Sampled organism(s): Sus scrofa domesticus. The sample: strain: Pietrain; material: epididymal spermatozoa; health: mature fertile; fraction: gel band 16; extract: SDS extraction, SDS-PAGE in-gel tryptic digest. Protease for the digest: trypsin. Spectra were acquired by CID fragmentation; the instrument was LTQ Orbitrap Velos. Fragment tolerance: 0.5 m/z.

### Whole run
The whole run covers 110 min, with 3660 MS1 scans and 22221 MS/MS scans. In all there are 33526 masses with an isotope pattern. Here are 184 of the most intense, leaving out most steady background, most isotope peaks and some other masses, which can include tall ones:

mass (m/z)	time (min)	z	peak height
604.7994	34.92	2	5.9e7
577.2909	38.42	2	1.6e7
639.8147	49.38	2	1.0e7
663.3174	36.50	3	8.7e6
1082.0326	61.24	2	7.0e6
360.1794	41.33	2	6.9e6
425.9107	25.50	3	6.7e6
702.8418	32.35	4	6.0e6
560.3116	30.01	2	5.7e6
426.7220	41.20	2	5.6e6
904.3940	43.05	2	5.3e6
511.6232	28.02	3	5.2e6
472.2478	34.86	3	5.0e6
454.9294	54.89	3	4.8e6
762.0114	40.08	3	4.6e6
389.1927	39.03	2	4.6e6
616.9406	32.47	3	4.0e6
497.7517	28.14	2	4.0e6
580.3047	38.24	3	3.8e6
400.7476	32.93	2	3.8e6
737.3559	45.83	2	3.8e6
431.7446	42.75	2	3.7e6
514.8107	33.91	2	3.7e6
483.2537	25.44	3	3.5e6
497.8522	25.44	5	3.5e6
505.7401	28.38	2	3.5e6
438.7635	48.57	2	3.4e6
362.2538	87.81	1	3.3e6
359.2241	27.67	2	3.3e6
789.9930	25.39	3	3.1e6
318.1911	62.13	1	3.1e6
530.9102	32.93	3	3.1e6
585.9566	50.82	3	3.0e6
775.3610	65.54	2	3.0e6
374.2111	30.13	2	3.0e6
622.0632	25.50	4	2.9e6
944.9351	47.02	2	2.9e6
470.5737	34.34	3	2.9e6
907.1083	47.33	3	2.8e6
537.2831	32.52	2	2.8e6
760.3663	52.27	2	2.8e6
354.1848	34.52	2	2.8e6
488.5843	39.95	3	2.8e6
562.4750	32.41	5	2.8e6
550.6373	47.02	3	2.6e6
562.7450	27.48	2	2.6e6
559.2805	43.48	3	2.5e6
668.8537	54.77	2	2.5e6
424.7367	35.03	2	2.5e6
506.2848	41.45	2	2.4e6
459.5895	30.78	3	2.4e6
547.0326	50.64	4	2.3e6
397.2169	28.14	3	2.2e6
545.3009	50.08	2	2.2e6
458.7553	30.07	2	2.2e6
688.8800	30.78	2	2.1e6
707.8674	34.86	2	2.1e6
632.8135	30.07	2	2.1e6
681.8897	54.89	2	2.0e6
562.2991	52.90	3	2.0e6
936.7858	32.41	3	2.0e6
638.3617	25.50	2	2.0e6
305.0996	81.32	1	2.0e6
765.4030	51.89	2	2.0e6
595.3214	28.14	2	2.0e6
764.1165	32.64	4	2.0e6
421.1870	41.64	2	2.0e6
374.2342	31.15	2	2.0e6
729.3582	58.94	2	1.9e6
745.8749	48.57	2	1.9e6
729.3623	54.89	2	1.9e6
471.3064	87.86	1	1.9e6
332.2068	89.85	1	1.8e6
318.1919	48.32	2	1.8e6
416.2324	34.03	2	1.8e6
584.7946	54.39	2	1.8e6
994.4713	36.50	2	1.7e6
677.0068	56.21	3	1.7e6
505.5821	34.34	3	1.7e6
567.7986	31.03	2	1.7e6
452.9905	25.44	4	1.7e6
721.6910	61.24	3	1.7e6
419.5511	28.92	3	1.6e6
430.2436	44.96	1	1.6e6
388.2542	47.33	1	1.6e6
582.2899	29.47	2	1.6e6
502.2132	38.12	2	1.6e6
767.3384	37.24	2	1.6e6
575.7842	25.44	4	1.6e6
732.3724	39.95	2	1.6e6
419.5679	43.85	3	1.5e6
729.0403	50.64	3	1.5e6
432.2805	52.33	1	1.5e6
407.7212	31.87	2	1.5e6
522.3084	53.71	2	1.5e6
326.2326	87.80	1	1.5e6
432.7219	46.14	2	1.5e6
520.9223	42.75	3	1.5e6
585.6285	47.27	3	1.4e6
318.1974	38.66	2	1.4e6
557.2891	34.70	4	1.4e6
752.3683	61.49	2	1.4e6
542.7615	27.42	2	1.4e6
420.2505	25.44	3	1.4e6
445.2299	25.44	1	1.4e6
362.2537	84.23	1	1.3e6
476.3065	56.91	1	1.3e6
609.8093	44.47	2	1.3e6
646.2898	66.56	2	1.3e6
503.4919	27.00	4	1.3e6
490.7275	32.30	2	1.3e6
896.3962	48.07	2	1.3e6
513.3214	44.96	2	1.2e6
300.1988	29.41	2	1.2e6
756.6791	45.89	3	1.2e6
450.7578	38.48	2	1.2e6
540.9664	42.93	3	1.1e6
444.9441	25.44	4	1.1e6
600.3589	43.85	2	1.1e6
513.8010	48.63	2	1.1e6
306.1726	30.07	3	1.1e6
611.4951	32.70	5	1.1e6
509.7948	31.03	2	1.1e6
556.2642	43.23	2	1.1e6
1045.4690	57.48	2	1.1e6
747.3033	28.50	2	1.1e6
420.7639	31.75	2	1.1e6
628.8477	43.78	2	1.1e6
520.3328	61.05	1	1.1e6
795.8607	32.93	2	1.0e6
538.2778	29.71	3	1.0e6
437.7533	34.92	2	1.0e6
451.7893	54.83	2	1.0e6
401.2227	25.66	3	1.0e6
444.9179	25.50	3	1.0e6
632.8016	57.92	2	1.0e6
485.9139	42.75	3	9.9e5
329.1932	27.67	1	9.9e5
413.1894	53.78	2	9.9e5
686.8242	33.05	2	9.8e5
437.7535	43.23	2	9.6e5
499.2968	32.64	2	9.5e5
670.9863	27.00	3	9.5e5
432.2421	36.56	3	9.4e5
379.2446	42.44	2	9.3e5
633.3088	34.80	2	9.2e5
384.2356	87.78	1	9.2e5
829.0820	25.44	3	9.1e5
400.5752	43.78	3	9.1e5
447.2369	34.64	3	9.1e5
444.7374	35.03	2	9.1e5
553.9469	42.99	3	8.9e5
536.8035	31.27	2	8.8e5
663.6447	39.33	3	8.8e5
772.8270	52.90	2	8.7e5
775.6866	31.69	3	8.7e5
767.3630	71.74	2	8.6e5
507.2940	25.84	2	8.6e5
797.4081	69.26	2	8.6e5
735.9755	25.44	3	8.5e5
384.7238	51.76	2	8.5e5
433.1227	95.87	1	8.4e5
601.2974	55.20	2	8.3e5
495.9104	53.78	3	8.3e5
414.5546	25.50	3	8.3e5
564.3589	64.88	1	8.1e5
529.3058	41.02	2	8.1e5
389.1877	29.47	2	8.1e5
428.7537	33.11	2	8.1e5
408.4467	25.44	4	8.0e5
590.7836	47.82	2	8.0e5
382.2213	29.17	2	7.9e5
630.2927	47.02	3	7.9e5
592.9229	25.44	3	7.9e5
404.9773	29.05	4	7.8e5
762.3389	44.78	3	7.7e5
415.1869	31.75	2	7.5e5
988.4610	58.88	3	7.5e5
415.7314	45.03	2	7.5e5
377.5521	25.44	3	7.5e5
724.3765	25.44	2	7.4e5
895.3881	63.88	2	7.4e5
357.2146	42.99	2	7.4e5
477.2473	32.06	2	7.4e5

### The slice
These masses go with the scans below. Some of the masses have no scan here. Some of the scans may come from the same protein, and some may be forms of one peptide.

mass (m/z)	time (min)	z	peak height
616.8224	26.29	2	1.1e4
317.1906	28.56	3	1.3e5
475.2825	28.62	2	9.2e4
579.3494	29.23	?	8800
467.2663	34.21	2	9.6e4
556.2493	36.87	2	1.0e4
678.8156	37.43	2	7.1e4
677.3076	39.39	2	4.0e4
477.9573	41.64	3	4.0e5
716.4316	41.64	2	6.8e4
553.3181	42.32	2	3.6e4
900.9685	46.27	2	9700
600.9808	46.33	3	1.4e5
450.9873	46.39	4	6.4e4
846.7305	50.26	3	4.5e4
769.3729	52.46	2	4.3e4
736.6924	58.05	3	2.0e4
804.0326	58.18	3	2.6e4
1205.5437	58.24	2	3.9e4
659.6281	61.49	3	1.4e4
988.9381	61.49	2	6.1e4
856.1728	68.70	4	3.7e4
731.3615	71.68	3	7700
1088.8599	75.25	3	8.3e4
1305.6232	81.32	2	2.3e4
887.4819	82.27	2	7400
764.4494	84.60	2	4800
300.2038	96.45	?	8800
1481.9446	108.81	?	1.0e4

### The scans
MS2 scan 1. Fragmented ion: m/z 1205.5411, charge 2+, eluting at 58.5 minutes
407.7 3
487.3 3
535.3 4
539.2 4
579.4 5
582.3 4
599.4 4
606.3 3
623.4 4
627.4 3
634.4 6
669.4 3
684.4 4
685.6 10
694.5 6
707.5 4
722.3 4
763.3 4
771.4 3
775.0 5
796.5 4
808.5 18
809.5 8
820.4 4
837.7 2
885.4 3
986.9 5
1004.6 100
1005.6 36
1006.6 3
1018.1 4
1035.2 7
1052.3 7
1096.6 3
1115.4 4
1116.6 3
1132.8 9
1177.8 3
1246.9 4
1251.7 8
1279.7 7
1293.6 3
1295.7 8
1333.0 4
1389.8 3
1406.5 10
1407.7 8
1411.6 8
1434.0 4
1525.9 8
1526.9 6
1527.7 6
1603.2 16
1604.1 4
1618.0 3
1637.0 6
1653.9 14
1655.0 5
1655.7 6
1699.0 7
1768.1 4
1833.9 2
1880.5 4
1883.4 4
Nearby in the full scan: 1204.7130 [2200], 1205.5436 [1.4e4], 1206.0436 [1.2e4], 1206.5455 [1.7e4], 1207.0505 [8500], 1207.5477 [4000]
Best match: YYSTEIQDDYQPVTQQEFR
Confidence: 0.90
Runners-up: nothing close
From: Polycystin-2-like protein 2 (PKD2L2, I3LK18)
Ions assigned:
1004.6	y8
1005.6	y8 13C
808.5	y6
1653.9	y13
1406.5	b11
1132.8	y9
1407.7	b11 13C
1525.9	y12
1295.7	y10
809.5	y6 13C
1637.0	y13-NH3
1526.9	y12 13C
1655.0	y13 13C
579.4	y4
707.5	y5
885.4	b7
1389.8	b11-NH3
487.3	a4

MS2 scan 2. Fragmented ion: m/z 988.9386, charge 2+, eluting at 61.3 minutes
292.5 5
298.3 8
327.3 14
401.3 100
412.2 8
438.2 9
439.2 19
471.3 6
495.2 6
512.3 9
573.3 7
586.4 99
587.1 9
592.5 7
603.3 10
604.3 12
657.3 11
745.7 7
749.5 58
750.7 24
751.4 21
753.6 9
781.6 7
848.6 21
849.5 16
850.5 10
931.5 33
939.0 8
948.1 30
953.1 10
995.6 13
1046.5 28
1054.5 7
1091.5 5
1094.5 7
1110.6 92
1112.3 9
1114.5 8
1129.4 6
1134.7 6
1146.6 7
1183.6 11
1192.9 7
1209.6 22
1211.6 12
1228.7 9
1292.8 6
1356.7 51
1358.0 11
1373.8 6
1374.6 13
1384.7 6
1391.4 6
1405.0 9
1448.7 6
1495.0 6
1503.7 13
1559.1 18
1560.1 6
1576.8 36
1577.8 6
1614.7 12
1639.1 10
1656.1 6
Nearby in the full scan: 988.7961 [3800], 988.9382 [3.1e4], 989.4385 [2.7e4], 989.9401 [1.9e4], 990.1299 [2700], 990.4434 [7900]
Best match: QESEFFVDM[+15.9949]VYGQPER
Confidence: 0.99
Runners-up: nothing close
From: Polycystin family receptor for egg jelly (A0A8D0Z542)
Ions assigned:
401.3	y3
586.4	y5
1110.6	y9
749.5	y6
1356.7	y11
1576.8	b13
750.7	y6 13C
1209.6	y10
848.6	y7
751.4	b6-NH3
327.3	b3-H2O
995.6	y8
1503.7	y12
1374.6	b11-NH3
1211.6	b10-NH3
604.3	b5-NH3
603.3	b5-H2O
1228.7	b10
512.3	y4-NH3
1373.8	b11-H2O
1448.7	b12
1577.8	b13 13C

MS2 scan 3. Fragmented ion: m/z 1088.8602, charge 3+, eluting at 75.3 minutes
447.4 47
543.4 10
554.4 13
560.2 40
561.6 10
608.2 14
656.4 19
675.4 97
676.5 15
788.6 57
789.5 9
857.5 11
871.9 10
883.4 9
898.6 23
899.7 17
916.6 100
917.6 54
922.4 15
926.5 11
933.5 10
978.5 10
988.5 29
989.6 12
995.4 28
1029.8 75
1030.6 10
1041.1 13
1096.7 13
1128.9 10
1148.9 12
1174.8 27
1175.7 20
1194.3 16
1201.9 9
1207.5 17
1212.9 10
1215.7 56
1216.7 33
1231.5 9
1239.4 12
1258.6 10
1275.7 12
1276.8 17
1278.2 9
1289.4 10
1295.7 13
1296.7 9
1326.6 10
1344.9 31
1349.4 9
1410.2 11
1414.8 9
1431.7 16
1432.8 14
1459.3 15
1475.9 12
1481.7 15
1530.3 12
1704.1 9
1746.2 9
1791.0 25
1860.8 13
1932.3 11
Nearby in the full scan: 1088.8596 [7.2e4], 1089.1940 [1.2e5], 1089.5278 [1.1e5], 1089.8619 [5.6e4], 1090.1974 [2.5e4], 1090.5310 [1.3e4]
Best match: LDNQGKFNAWTAQSNSASEWLQIDLGSQR
Confidence: 0.99
Runners-up: nothing close
From: Lactadherin (MFGE8, P79385)
Ions assigned:
916.6	y8
675.4	y6
1029.8	y9
788.6	y7
1215.7	y10
447.4	y4
560.2	y5
1216.7	y10 13C
1344.9	y11
988.5	b9
1174.8	b10 or y21++
1791.0	y16
898.6	y8-H2O
656.4	b6
899.7	y8-H2O 13C
1431.7	y12
676.5	y6 13C
1481.7	b27++
1432.8	y12 13C
1295.7	b23++
989.6	b9 13C
1275.7	b11
1239.4	b22++
1030.6	y9 13C
543.4	y5-NH3
1258.6	b11-NH3
789.5	y7 13C
1414.8	y12-NH3
1704.1	y15

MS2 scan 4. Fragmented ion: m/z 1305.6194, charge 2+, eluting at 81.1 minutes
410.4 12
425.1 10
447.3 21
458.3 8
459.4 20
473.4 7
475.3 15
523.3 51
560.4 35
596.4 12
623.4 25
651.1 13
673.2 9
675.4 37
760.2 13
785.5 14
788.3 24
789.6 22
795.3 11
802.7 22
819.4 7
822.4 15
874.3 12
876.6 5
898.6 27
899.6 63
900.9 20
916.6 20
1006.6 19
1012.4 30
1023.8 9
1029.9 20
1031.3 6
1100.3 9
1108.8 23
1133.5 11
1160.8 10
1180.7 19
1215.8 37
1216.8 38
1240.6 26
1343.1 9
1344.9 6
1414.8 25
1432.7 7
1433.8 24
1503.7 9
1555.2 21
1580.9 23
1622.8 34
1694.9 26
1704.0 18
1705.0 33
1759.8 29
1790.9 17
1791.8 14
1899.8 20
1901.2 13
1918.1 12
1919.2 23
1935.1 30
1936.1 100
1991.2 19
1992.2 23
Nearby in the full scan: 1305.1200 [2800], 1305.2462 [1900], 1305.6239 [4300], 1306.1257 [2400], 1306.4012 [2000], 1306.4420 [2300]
Best match: FNAWTAQSNSASEWLQIDLGSQR picked at isotope +1
Confidence: 0.50
Runners-up: FNAWTAQSN[+0.9840]SASEWLQIDLGSQR, probability 0.05; something unlisted, probability 0.45
The 1 Da shift has two readings: isotope or deamidation.
From: Lactadherin (MFGE8, P79385), if the peptide is right
Ions assigned for the leading candidate:
899.6	y8-NH3
1215.8	y10
675.4	y6
560.4	y5
1935.1	b17
898.6	y8-H2O
1414.8	y12-NH3
788.3	y7
1919.2	y17
1580.9	b14
447.3	y4
916.6	y8
1029.9	y9
1704.0	y15
1790.9	y16
1791.8	y16 13C
1918.1	b17-NH3
673.2	y11++ or b6-H2O
819.4	b7
1344.9	y11

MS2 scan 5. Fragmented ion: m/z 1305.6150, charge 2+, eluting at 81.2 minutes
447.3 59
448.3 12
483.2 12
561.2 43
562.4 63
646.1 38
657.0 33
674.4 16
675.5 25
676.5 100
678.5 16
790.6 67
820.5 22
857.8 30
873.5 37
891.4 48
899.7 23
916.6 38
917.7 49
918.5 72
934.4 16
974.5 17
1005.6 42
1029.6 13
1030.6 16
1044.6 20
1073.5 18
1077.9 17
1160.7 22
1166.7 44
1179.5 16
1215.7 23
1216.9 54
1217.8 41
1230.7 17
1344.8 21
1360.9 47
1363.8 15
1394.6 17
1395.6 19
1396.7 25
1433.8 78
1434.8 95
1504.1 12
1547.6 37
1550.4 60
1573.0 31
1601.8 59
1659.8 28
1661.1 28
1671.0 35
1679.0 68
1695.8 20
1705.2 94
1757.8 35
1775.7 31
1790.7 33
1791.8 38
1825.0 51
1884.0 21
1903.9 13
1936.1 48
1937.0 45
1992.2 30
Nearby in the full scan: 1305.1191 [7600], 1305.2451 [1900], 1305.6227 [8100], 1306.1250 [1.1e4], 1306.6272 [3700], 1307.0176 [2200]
Best match: FNAWTAQSN[+0.9840]SASEWLQIDLGSQR
Confidence: 0.30
Runners-up: FN[+0.9840]AWTAQSNSASEWLQIDLGSQR, probability 0.25; FNAWTAQ[+0.9840]SNSASEWLQIDLGSQR, probability 0.15; FNAWTAQSNSASEWLQIDLGSQ[+0.9840]R, probability 0.10; something unlisted, probability 0.20
The fragments leave the site open.
From: Lactadherin (MFGE8, P79385), if the peptide is right
Ions assigned for the leading candidate:
1705.2	y15
447.3	y4
1936.1	b17
1937.0	b17 13C
916.6	y8
675.5	y6
1215.7	y10
899.7	y8-NH3
1344.8	y11
1395.6	b13
674.4	b6-NH3
1179.5	b11
1029.6	y9
448.3	y4 13C

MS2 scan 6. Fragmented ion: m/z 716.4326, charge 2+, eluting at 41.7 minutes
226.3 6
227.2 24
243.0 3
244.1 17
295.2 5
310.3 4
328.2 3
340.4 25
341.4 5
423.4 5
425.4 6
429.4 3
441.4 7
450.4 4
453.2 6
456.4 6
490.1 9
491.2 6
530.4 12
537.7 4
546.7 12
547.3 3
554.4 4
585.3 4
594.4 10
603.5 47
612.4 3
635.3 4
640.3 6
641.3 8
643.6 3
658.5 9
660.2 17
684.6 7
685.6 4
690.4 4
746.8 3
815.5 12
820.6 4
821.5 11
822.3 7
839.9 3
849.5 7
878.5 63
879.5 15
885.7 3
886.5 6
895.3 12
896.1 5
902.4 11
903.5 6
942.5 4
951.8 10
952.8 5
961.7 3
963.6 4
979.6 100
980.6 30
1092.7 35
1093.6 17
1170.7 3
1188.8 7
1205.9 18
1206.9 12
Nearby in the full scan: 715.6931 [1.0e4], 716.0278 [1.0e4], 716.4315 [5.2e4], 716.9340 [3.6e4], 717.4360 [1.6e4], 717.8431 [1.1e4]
Best match: IILLTGYQTGKPK
Confidence: 0.99
Runners-up: nothing close
From: Polycystin family receptor for egg jelly (A0A8D0Z542)
Ions assigned:
979.6	y9
878.5	y8
603.5	y11++
1092.7	y10
980.6	y9 13C
340.4	b3
227.2	b2
1205.9	y11
244.1	y2
1093.6	y10 13C
660.2	y12++
879.5	y8 13C
1206.9	y11 13C
530.4	y5
821.5	y7
902.4	b8
594.4	y11-H2O++ or b6-NH3
658.5	y6
641.3	y6-NH3
903.5	b8 13C
425.4	a4
226.3	y2-H2O
554.4	b5
429.4	y4
1170.7	b11-H2O
885.7	b8-NH3
961.7	y9-H2O

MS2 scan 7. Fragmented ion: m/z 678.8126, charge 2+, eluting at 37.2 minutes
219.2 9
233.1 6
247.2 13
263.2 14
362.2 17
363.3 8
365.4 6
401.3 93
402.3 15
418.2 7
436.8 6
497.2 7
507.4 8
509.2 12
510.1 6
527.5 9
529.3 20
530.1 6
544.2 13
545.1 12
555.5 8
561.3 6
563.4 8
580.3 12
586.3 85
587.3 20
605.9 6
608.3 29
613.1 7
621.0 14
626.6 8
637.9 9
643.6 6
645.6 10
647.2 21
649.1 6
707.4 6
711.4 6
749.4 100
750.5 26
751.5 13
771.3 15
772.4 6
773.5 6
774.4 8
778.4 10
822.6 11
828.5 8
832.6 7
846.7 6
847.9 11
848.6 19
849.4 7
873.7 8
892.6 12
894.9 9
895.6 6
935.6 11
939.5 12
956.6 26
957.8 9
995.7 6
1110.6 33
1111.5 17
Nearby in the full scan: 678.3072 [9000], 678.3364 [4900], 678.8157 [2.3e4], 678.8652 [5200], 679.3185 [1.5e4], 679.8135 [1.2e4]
Against scan 2, this peptide measures about 620.25 Da lighter. Shared peaks include that scan's y3, y5, y6, y7 and y9. Moved by the same mass: that scan's b10 to 608.3 (b5 here), b12 to 828.5 (b7 here).
Best match: FVDM[+15.9949]VYGQPER
Confidence: 0.90
Runners-up: nothing close
From: Polycystin family receptor for egg jelly (A0A8D0Z542)
Ions assigned:
749.4	y6
401.3	y3
586.3	y5
1110.6	y9
608.3	b5
750.5	y6 13C
587.3	y5 13C
529.3	y4
848.6	y7
362.2	b3
1111.5	y9 13C
402.3	y3 13C
771.3	b6
247.2	b2
509.2	b4
580.3	a5
939.5	b8-NH3
219.2	a2
828.5	b7
849.4	y7 13C
772.4	b6 13C

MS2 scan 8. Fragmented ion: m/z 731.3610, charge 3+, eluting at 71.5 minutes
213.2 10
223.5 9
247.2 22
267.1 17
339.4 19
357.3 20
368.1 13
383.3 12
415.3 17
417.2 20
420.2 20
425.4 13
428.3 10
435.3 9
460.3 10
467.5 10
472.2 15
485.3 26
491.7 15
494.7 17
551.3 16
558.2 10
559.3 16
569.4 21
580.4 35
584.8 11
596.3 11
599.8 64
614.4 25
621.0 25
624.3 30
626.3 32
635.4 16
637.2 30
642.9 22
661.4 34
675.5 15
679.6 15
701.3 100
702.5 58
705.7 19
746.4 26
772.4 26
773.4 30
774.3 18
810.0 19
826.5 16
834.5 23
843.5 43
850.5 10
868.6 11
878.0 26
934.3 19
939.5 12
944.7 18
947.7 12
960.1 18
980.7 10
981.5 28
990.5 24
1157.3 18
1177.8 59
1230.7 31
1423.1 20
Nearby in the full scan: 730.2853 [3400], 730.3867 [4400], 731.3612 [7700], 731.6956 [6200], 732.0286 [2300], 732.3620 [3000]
Best match: AGYTDKVVIGMDVAASEFYR
Confidence: 0.90
Runners-up: nothing close
From: phosphopyruvate hydratase (ENO1, A0A0B8RSY9)
Ions assigned:
701.3	y5
702.5	y5 13C
843.5	y7
746.4	b15++
772.4	y6
485.3	y3
614.4	y4
834.5	b8
826.5	y7-NH3
559.3	b11-H2O++
675.5	b13++
947.7	b9
596.3	y4-H2O

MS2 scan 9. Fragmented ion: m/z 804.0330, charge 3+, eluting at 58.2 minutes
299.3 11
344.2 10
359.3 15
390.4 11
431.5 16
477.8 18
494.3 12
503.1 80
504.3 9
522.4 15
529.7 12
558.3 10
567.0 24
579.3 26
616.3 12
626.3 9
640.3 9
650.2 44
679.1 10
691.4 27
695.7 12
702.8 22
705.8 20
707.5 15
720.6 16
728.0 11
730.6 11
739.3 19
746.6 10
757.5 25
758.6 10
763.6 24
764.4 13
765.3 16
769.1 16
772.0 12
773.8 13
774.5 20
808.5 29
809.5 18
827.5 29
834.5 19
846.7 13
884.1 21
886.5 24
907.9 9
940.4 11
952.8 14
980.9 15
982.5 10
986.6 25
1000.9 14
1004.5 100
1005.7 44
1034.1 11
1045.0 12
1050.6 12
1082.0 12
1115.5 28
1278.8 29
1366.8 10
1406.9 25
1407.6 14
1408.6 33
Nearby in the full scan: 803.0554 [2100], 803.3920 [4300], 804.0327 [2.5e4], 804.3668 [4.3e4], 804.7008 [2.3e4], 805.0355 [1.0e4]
The same neutral mass as scan 1, in a different charge state and at about the same time. The peaks in common include that scan's y4, y5, y6 and y8.
Best match: YYSTEIQDDYQPVTQQEFR
Confidence: 0.99
Runners-up: nothing close
From: Polycystin-2-like protein 2 (PKD2L2, I3LK18)
Ions assigned:
1004.5	y8
503.1	y8++
1005.7	y8 13C
827.5	y13++
808.5	y6
1115.5	b9
579.3	y4
986.6	y8-H2O
757.5	b6
567.0	y9++
763.6	y12++
884.1	y14++
705.8	y11++
739.3	b6-H2O
809.5	y6 13C
707.5	y5
1045.0	b17++
982.5	b8-H2O
758.6	b6 13C
626.3	b5-H2O

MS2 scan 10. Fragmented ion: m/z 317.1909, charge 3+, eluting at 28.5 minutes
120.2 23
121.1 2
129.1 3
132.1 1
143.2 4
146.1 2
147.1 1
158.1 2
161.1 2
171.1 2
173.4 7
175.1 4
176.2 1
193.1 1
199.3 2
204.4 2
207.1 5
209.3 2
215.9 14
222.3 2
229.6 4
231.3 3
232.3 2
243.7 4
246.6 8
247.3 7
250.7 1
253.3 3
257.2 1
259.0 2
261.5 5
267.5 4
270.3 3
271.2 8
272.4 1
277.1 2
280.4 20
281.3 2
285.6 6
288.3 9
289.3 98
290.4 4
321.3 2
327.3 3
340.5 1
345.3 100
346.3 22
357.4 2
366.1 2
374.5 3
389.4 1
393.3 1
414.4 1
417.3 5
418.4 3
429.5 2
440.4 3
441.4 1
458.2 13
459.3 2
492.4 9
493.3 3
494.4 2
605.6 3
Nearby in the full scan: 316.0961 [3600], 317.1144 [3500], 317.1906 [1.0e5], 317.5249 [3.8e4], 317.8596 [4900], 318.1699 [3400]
Best match: LRSTFGLR
Confidence: 0.99
Runners-up: nothing close
From: Polycystin family receptor for egg jelly (A0A8D0Z542)
Ions assigned:
345.3	y3
120.2	imm(F)
458.2	b4
492.4	y4
288.3	y2
271.2	y2-NH3
175.1	y1
493.3	y4 13C
459.3	b4 13C

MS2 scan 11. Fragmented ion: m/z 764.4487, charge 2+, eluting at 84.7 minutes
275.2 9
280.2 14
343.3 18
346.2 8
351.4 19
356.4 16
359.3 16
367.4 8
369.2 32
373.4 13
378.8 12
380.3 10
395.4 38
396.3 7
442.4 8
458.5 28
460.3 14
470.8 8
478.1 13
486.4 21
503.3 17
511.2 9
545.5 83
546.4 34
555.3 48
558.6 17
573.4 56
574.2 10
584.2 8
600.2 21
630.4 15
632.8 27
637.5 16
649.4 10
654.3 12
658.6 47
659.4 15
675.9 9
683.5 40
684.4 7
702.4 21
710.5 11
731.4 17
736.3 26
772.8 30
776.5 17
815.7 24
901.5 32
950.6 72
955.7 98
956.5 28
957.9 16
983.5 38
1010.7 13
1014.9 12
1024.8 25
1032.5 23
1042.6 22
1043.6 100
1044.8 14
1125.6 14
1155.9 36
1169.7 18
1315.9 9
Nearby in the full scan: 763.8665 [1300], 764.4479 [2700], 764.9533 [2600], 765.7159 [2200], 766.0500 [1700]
Best match: VLC[+57.0215]LSPSLLSVLAR
Confidence: 0.99
Runners-up: nothing close
From: Polycystin family receptor for egg jelly (A0A8D0Z542)
Ions assigned:
955.7	y9
545.5	y5
573.4	b5
555.3	b5-H2O
658.6	y6
983.5	b9
1155.9	y11
546.4	y5 13C
956.5	y9 13C
458.5	y4
1024.8	y10-H2O
1042.6	y10
486.4	b4
1169.7	b11
359.3	y3
659.4	y6 13C
373.4	b3
574.2	b5 13C
1315.9	y12

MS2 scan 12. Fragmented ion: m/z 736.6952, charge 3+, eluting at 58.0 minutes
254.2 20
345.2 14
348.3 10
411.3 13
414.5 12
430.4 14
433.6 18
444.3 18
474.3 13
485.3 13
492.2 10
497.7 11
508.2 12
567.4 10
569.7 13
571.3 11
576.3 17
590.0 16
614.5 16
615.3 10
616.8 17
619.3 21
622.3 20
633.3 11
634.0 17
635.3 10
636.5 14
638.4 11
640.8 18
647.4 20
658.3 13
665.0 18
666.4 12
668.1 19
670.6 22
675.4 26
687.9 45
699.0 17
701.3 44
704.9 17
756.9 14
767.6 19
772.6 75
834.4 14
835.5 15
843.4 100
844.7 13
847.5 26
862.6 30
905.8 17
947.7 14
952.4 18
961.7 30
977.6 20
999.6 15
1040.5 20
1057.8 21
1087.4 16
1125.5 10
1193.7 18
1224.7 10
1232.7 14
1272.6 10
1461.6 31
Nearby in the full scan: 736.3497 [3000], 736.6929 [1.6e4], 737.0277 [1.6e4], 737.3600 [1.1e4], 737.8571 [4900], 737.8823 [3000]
Compared with scan 8, the neutral mass is about 16.00 Da heavier. Shared peaks include that scan's b8, b9, y3, y4, y5, y6 and y7.
Best match: AGYTDKVVIGM[+15.9949]DVAASEFYR
Confidence: 0.99
Runners-up: nothing close
From: phosphopyruvate hydratase (ENO1, A0A0B8RSY9)
Ions assigned:
843.4	y7
772.6	y6
687.9	y12++
701.3	y5
862.6	b17++
1057.8	y9
619.3	b6-NH3
1040.5	y18++ or y9-NH3
634.0	b12++
576.3	b11++
614.5	y4
947.7	b9
834.4	b8
636.5	b6
474.3	b9++
485.3	y3
508.2	b5
567.4	b11-H2O++

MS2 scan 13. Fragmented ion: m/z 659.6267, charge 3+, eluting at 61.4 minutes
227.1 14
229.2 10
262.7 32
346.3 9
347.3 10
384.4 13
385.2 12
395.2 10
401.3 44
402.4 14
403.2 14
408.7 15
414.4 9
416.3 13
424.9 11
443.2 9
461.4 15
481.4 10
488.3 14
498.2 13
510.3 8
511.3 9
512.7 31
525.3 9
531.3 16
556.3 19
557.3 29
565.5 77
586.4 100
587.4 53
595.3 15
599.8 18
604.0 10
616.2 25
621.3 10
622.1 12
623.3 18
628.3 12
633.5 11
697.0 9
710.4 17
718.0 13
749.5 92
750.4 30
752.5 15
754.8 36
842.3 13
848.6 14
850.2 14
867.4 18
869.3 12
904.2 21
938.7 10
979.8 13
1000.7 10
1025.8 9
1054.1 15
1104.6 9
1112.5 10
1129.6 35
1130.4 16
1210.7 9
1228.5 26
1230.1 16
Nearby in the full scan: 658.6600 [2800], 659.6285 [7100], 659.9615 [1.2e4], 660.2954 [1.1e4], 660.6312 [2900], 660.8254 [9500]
Same neutral mass as scan 2, at another charge and at about the same time. Shared peaks include that scan's b10, y3, y5, y6 and y7.
Best match: QESEFFVDM[+15.9949]VYGQPER
Confidence: 0.99
Runners-up: nothing close
From: Polycystin family receptor for egg jelly (A0A8D0Z542)
Ions assigned:
586.4	y5
749.5	y6
565.5	b9++
401.3	y3
1129.6	b9
1228.5	b10
867.4	b7
1130.4	b9 13C
752.5	y12++
402.4	y3 13C
848.6	y7
498.2	y8++
424.9	y7++
621.3	b5
511.3	y4-H2O

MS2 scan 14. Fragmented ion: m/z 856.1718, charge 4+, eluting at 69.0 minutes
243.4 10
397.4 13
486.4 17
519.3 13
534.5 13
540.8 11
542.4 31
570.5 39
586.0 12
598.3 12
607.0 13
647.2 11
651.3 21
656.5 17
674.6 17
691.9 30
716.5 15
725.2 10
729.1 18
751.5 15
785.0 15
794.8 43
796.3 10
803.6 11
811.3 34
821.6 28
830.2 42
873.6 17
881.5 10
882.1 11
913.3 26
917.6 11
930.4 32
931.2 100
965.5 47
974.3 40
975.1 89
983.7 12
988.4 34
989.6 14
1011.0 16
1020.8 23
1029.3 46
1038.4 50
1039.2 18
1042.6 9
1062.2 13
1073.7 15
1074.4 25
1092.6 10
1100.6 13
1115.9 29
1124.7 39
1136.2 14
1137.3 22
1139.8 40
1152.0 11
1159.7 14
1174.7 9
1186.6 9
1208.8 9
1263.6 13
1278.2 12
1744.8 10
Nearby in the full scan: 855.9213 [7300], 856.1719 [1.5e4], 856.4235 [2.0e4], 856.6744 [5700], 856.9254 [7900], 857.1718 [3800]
Best match: LDNQGKFNAWTAQSNSASEWLQ[+0.9840]IDLGSQRR
Confidence: 0.35
Runners-up: LDNQGKFNAWTAQSNSASEWLQIDLGSQRR picked at isotope +1, probability 0.25; LDNQGKFNAWTAQSNSASEWLQIDLGSQ[+0.9840]RR, probability 0.20; LDNQGKFNAWTAQSN[+0.9840]SASEWLQIDLGSQRR, probability 0.05
From: Lactadherin (MFGE8, P79385)
Ions assigned for the leading candidate:
931.2	y16++
1038.4	y18++
965.5	y25+++ or y17-H2O++
794.8	y13++
974.3	y17++
1124.7	y20++
988.4	b9
1074.4	y19++
656.5	b6
1073.7	y9
751.5	y12++
716.5	y6
989.6	b9 13C
803.6	b7
917.6	b17++ or b8
882.1	b16++
1744.8	b16-H2O
1174.7	b10
1208.8	y21-H2O++
1186.6	y10

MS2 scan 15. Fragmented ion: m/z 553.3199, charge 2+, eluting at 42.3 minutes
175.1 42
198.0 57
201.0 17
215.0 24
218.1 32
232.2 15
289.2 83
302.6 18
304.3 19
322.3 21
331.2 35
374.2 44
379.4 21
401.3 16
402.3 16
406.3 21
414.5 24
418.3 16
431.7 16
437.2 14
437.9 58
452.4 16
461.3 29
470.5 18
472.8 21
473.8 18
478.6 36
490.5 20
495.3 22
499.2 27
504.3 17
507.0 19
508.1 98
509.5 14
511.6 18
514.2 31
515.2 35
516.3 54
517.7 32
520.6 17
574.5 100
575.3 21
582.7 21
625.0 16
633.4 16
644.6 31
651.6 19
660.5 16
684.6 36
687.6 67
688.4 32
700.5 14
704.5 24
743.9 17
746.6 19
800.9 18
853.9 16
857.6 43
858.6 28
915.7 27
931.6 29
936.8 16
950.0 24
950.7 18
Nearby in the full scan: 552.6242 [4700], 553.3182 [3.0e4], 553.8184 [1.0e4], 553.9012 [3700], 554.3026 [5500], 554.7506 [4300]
Best match: no confident match

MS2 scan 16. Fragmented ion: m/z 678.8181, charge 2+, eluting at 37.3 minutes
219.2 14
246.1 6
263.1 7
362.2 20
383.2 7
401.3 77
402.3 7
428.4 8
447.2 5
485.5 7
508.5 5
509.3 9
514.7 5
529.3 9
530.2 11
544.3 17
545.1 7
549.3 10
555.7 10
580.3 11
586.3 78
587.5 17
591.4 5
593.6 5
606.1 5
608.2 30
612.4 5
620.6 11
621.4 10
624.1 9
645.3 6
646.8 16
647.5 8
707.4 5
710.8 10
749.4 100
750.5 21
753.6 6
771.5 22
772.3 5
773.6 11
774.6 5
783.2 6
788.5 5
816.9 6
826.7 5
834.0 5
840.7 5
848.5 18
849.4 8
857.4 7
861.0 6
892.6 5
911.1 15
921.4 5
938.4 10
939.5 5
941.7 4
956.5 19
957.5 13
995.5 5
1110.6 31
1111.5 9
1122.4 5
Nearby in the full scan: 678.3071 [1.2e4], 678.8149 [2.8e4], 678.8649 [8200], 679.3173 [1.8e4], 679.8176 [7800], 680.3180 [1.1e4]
Same precursor as scan 7 and at about the same time. Shared peaks include that scan's b5, b6, y3, y4, y5, y6, y7 and y9.
Best match: FVDM[+15.9949]VYGQPER
Confidence: 0.99
Runners-up: nothing close
From: Polycystin family receptor for egg jelly (A0A8D0Z542)
Ions assigned:
749.4	y6
586.3	y5
401.3	y3
1110.6	y9
608.2	b5
771.5	b6
750.5	y6 13C
362.2	b3
956.5	b8
848.5	y7
219.2	a2
957.5	b8 13C
580.3	a5
938.4	b8-H2O
555.7	y9++
529.3	y4
1111.5	y9 13C
509.3	b4
849.4	y7 13C
402.3	y3 13C
383.2	y3-H2O
772.3	b6 13C
995.5	y8

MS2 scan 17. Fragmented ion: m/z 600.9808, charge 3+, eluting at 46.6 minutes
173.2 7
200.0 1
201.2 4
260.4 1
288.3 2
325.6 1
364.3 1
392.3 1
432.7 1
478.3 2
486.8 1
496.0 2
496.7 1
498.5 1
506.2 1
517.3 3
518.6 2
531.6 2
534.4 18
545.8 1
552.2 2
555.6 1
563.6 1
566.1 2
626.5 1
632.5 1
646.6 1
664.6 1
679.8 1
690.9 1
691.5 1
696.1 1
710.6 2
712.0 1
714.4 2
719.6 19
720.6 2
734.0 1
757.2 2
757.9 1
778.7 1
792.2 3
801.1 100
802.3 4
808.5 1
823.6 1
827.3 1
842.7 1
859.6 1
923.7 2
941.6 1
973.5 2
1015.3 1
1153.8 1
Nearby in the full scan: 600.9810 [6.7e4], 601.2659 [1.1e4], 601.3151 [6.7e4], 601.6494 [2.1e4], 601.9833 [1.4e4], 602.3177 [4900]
Best match: SIYGSRFPDENFKLK
Confidence: 0.99
Runners-up: nothing close
From: Peptidyl-prolyl cis-trans isomerase (PPIF, F1S2E3)
Ions assigned:
801.1	y13++
719.6	y12++
534.4	y13+++
173.2	a2
201.2	b2
517.3	y4-H2O
710.6	y12-H2O++
496.0	y8++

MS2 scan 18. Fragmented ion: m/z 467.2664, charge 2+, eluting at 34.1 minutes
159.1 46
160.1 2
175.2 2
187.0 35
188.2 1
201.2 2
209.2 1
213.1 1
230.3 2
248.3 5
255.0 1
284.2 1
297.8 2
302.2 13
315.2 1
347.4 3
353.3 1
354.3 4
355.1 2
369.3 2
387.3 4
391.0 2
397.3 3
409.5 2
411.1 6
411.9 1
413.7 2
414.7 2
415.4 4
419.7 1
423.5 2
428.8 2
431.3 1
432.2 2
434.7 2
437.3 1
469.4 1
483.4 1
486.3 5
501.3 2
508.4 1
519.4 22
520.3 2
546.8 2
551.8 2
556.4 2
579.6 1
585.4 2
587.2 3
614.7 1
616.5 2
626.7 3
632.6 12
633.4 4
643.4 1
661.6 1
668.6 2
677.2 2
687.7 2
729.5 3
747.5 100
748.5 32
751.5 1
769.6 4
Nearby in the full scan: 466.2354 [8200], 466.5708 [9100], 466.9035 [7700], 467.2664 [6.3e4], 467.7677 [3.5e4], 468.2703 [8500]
Best match: SVDLATVTK
Confidence: 0.99
Runners-up: nothing close
From: Polycystin family receptor for egg jelly (A0A8D0Z542)
Ions assigned:
747.5	y7
159.1	a2
187.0	b2
748.5	y7 13C
519.4	y5
302.2	b3
632.6	y6
486.3	b5
248.3	y2
387.3	a4
415.4	b4
769.6	b8-H2O
397.3	b4-H2O
729.5	y7-H2O
347.4	y3
520.3	y5 13C
668.6	b7-H2O

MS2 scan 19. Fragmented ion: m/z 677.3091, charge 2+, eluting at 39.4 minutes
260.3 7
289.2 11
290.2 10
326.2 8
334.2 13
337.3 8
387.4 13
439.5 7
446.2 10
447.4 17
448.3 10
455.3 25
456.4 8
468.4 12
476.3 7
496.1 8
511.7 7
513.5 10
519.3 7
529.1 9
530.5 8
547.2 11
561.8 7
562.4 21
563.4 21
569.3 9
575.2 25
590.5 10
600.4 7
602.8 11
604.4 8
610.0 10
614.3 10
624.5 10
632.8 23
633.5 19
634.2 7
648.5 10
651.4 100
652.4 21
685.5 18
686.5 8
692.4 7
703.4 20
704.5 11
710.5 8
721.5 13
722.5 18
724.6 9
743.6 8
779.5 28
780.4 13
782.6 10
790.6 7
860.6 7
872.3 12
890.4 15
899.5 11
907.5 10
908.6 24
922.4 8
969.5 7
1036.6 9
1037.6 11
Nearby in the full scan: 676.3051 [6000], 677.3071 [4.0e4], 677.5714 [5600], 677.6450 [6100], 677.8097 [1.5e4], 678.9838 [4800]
Best match: VGC[+57.0215]EEGAPVHLDA
Confidence: 0.99
Runners-up: nothing close
From: Ribonuclease A-domain domain-containing protein (LOC110261716, A0A8D0QD84)
Ions assigned:
651.4	y6
779.5	y8
575.2	b5
455.3	y4
908.6	y9
652.4	y6 13C
703.4	b7
722.5	y7
780.4	y8 13C
1037.6	y10
289.2	a3
899.5	b9
446.2	b4
614.3	b6-H2O
1036.6	b10
456.4	y4 13C
326.2	y6++
604.4	a6

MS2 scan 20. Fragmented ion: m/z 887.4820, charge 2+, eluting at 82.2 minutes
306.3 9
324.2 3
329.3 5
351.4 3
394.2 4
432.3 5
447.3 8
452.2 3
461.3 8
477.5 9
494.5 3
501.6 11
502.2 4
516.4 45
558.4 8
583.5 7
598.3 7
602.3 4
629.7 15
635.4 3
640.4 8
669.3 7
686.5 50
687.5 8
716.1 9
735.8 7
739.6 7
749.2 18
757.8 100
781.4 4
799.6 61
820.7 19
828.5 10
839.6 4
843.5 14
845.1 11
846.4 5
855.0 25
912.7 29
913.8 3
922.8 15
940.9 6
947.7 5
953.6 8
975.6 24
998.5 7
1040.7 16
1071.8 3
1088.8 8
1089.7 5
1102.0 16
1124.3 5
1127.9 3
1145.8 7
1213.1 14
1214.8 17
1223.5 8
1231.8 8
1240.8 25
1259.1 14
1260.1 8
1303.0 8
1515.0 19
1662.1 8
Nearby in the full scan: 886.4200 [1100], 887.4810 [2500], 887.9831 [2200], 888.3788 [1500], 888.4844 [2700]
Best match: FLPDSSSQILGLPLMR
Confidence: 0.99
Runners-up: nothing close
From: Polycystin family receptor for egg jelly (A0A8D0Z542)
Ions assigned:
757.8	y14++
799.6	y7
686.5	y6
516.4	y4
912.7	y8
1240.8	b12-H2O
975.6	b9
1214.8	y11
1040.7	y9
306.3	y2
687.5	y6 13C
1088.8	b10
1145.8	b11
1089.7	b10 13C
1071.8	b10-NH3
1127.9	y10
913.8	y8 13C

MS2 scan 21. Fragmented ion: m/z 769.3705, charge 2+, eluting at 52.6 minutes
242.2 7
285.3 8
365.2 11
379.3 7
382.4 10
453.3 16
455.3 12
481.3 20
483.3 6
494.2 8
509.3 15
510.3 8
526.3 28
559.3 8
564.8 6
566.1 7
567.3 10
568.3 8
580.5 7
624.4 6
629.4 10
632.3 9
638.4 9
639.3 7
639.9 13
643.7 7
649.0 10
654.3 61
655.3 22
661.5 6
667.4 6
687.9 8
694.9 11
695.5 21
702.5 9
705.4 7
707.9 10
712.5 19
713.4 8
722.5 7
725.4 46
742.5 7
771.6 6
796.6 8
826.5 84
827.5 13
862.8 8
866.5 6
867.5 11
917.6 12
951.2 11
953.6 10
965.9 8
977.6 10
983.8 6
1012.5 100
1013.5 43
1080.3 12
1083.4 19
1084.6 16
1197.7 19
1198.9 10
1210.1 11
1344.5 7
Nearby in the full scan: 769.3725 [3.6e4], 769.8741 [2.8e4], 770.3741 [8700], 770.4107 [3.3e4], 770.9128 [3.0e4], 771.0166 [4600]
Best match: AGIVNAWTASNYDR
Confidence: 0.99
Runners-up: nothing close
From: Lactadherin (MFGE8, P79385)
Ions assigned:
1012.5	y8
826.5	y7
654.3	y5
725.4	y6
1013.5	y8 13C
526.3	b6
655.3	y5 13C
712.5	b7
1083.4	y9
1197.7	y10
453.3	y3
1084.6	y9 13C
509.3	b6-NH3
827.5	y7 13C
639.9	y11-H2O++
455.3	b5
867.5	b9-NH3
1198.9	y10 13C
649.0	y11++
953.6	b10-H2O
567.3	y4
713.4	b7 13C
242.2	b3
705.4	y12++
866.5	b9-H2O

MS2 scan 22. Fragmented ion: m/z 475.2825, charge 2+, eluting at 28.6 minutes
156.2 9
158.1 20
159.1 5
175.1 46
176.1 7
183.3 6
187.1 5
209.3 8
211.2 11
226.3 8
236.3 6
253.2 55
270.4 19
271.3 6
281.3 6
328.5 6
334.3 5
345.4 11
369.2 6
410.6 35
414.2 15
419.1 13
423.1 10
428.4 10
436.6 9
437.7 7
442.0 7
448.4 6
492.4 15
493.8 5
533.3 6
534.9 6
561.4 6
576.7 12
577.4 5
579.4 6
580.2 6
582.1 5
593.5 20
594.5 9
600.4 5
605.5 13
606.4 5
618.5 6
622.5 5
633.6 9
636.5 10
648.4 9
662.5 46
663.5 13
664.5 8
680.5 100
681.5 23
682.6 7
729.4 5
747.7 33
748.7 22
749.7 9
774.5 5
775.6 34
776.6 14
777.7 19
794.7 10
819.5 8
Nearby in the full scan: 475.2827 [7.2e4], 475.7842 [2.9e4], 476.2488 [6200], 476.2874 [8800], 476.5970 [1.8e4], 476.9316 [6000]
The same neutral mass as scan 10, in a different charge state and at about the same time. Recurring here: that scan's y1, y3 and y4.
Best match: LRSTFGLR
Confidence: 0.99
Runners-up: nothing close
From: Polycystin family receptor for egg jelly (A0A8D0Z542)
Ions assigned:
680.5	y6
253.2	b2-NH3
662.5	b6
175.1	y1
775.6	b7
681.5	y6 13C
593.5	y5
270.4	b2
492.4	y4
776.6	b7 13C
419.1	y7++
663.5	b6 13C
605.5	b5
345.4	y3
594.5	y5 13C
819.5	y7-NH3
606.4	b5 13C

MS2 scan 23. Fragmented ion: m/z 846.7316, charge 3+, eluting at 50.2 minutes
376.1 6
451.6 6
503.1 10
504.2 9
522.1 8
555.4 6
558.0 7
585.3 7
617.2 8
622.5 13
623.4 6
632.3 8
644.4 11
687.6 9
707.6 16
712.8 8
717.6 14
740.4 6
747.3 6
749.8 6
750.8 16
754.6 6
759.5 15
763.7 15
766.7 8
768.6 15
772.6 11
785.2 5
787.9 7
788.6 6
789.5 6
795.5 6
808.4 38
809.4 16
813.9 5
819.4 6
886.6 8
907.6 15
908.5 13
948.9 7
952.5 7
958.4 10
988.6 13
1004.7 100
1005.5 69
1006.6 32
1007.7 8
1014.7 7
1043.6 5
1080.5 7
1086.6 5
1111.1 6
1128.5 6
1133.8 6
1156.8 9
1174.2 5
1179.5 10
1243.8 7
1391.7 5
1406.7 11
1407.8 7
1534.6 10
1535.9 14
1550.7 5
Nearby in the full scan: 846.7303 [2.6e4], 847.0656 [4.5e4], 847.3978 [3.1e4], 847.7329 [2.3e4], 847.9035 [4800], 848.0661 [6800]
Compared with scan 9, the neutral mass is about 128.10 Da heavier. Recurring here: that scan's y5, y6, y8, y8++ and y12++. Shifted by that mass: that scan's b9 to 1243.8 (b10 here).
Best match: KYYSTEIQDDYQPVTQQEFR
Confidence: 0.99
Runners-up: nothing close
From: Polycystin-2-like protein 2 (PKD2L2, I3LK18)
Ions assigned:
1004.7	y8
1005.5	y8 13C
808.4	y6
707.6	y5
809.4	y6 13C
907.6	y7
763.7	y12++
622.5	b10++
772.6	b6
1406.7	b11
503.1	y8++
1534.6	b12
948.9	y15++
1407.8	b11 13C
1243.8	b10
451.6	y3
1128.5	b9

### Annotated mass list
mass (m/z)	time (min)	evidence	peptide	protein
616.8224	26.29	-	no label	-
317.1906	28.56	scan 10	LRSTFGLR	Polycystin family receptor for egg jelly (A0A8D0Z542)
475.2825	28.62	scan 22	LRSTFGLR	Polycystin family receptor for egg jelly (A0A8D0Z542)
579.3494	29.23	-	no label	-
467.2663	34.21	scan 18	SVDLATVTK	Polycystin family receptor for egg jelly (A0A8D0Z542)
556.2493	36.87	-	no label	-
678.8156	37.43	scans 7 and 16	FVDM[+15.9949]VYGQPER	Polycystin family receptor for egg jelly (A0A8D0Z542)
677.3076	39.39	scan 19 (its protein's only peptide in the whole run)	VGC[+57.0215]EEGAPVHLDA	Ribonuclease A-domain domain-containing protein (A0A8D0QD84) (rests on one peptide)
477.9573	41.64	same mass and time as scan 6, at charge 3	IILLTGYQTGKPK	Polycystin family receptor for egg jelly (A0A8D0Z542)
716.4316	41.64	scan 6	IILLTGYQTGKPK	Polycystin family receptor for egg jelly (A0A8D0Z542)
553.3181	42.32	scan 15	no label	-
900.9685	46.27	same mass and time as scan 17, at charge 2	SIYGSRFPDENFKLK	PPIF
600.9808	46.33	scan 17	SIYGSRFPDENFKLK	PPIF
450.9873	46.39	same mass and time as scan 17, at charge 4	SIYGSRFPDENFKLK	PPIF
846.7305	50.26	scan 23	KYYSTEIQDDYQPVTQQEFR	PKD2L2
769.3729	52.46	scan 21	AGIVNAWTASNYDR	MFGE8
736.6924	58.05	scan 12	AGYTDKVVIGM[+15.9949]DVAASEFYR	ENO1
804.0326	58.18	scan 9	YYSTEIQDDYQPVTQQEFR	PKD2L2
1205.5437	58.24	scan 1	YYSTEIQDDYQPVTQQEFR	PKD2L2
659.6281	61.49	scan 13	QESEFFVDM[+15.9949]VYGQPER	Polycystin family receptor for egg jelly (A0A8D0Z542)
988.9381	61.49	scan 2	QESEFFVDM[+15.9949]VYGQPER	Polycystin family receptor for egg jelly (A0A8D0Z542)
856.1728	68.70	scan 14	LDNQGKFNAWTAQSNSASEWLQ[+0.9840]IDLGSQRR (modification uncertain)	MFGE8
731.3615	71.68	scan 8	AGYTDKVVIGMDVAASEFYR	ENO1
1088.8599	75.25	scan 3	LDNQGKFNAWTAQSNSASEWLQIDLGSQR	MFGE8
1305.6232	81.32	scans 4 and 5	FNAWTAQSNSASEWLQIDLGSQR picked at isotope +1 (uncertain)	MFGE8, if the peptide is right
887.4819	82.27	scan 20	FLPDSSSQILGLPLMR	Polycystin family receptor for egg jelly (A0A8D0Z542)
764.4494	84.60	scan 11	VLC[+57.0215]LSPSLLSVLAR	Polycystin family receptor for egg jelly (A0A8D0Z542)
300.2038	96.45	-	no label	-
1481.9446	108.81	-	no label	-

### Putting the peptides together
- Scans 1, 9 and 23: 2 peptides of Polycystin-2-like protein 2 (PKD2L2, I3LK18). These scans cover residues 575-594 of its 626 residues.
- Scans 2, 6, 7, 10, 11, 13, 16, 18, 20 and 22: 7 peptides of Polycystin family receptor for egg jelly (A0A8D0Z542). These scans cover residues 1055-1068, 1633-1645, 1751-1759, 1783-1798, 2203-2210 and 2218-2233 of its 2256 residues.
- Scans 3, 14 and 21: 3 peptides of Lactadherin (MFGE8, P79385). These scans cover residues 132-145 and 291-320 of its 409 residues. Scans 4 and 5 may belong here too.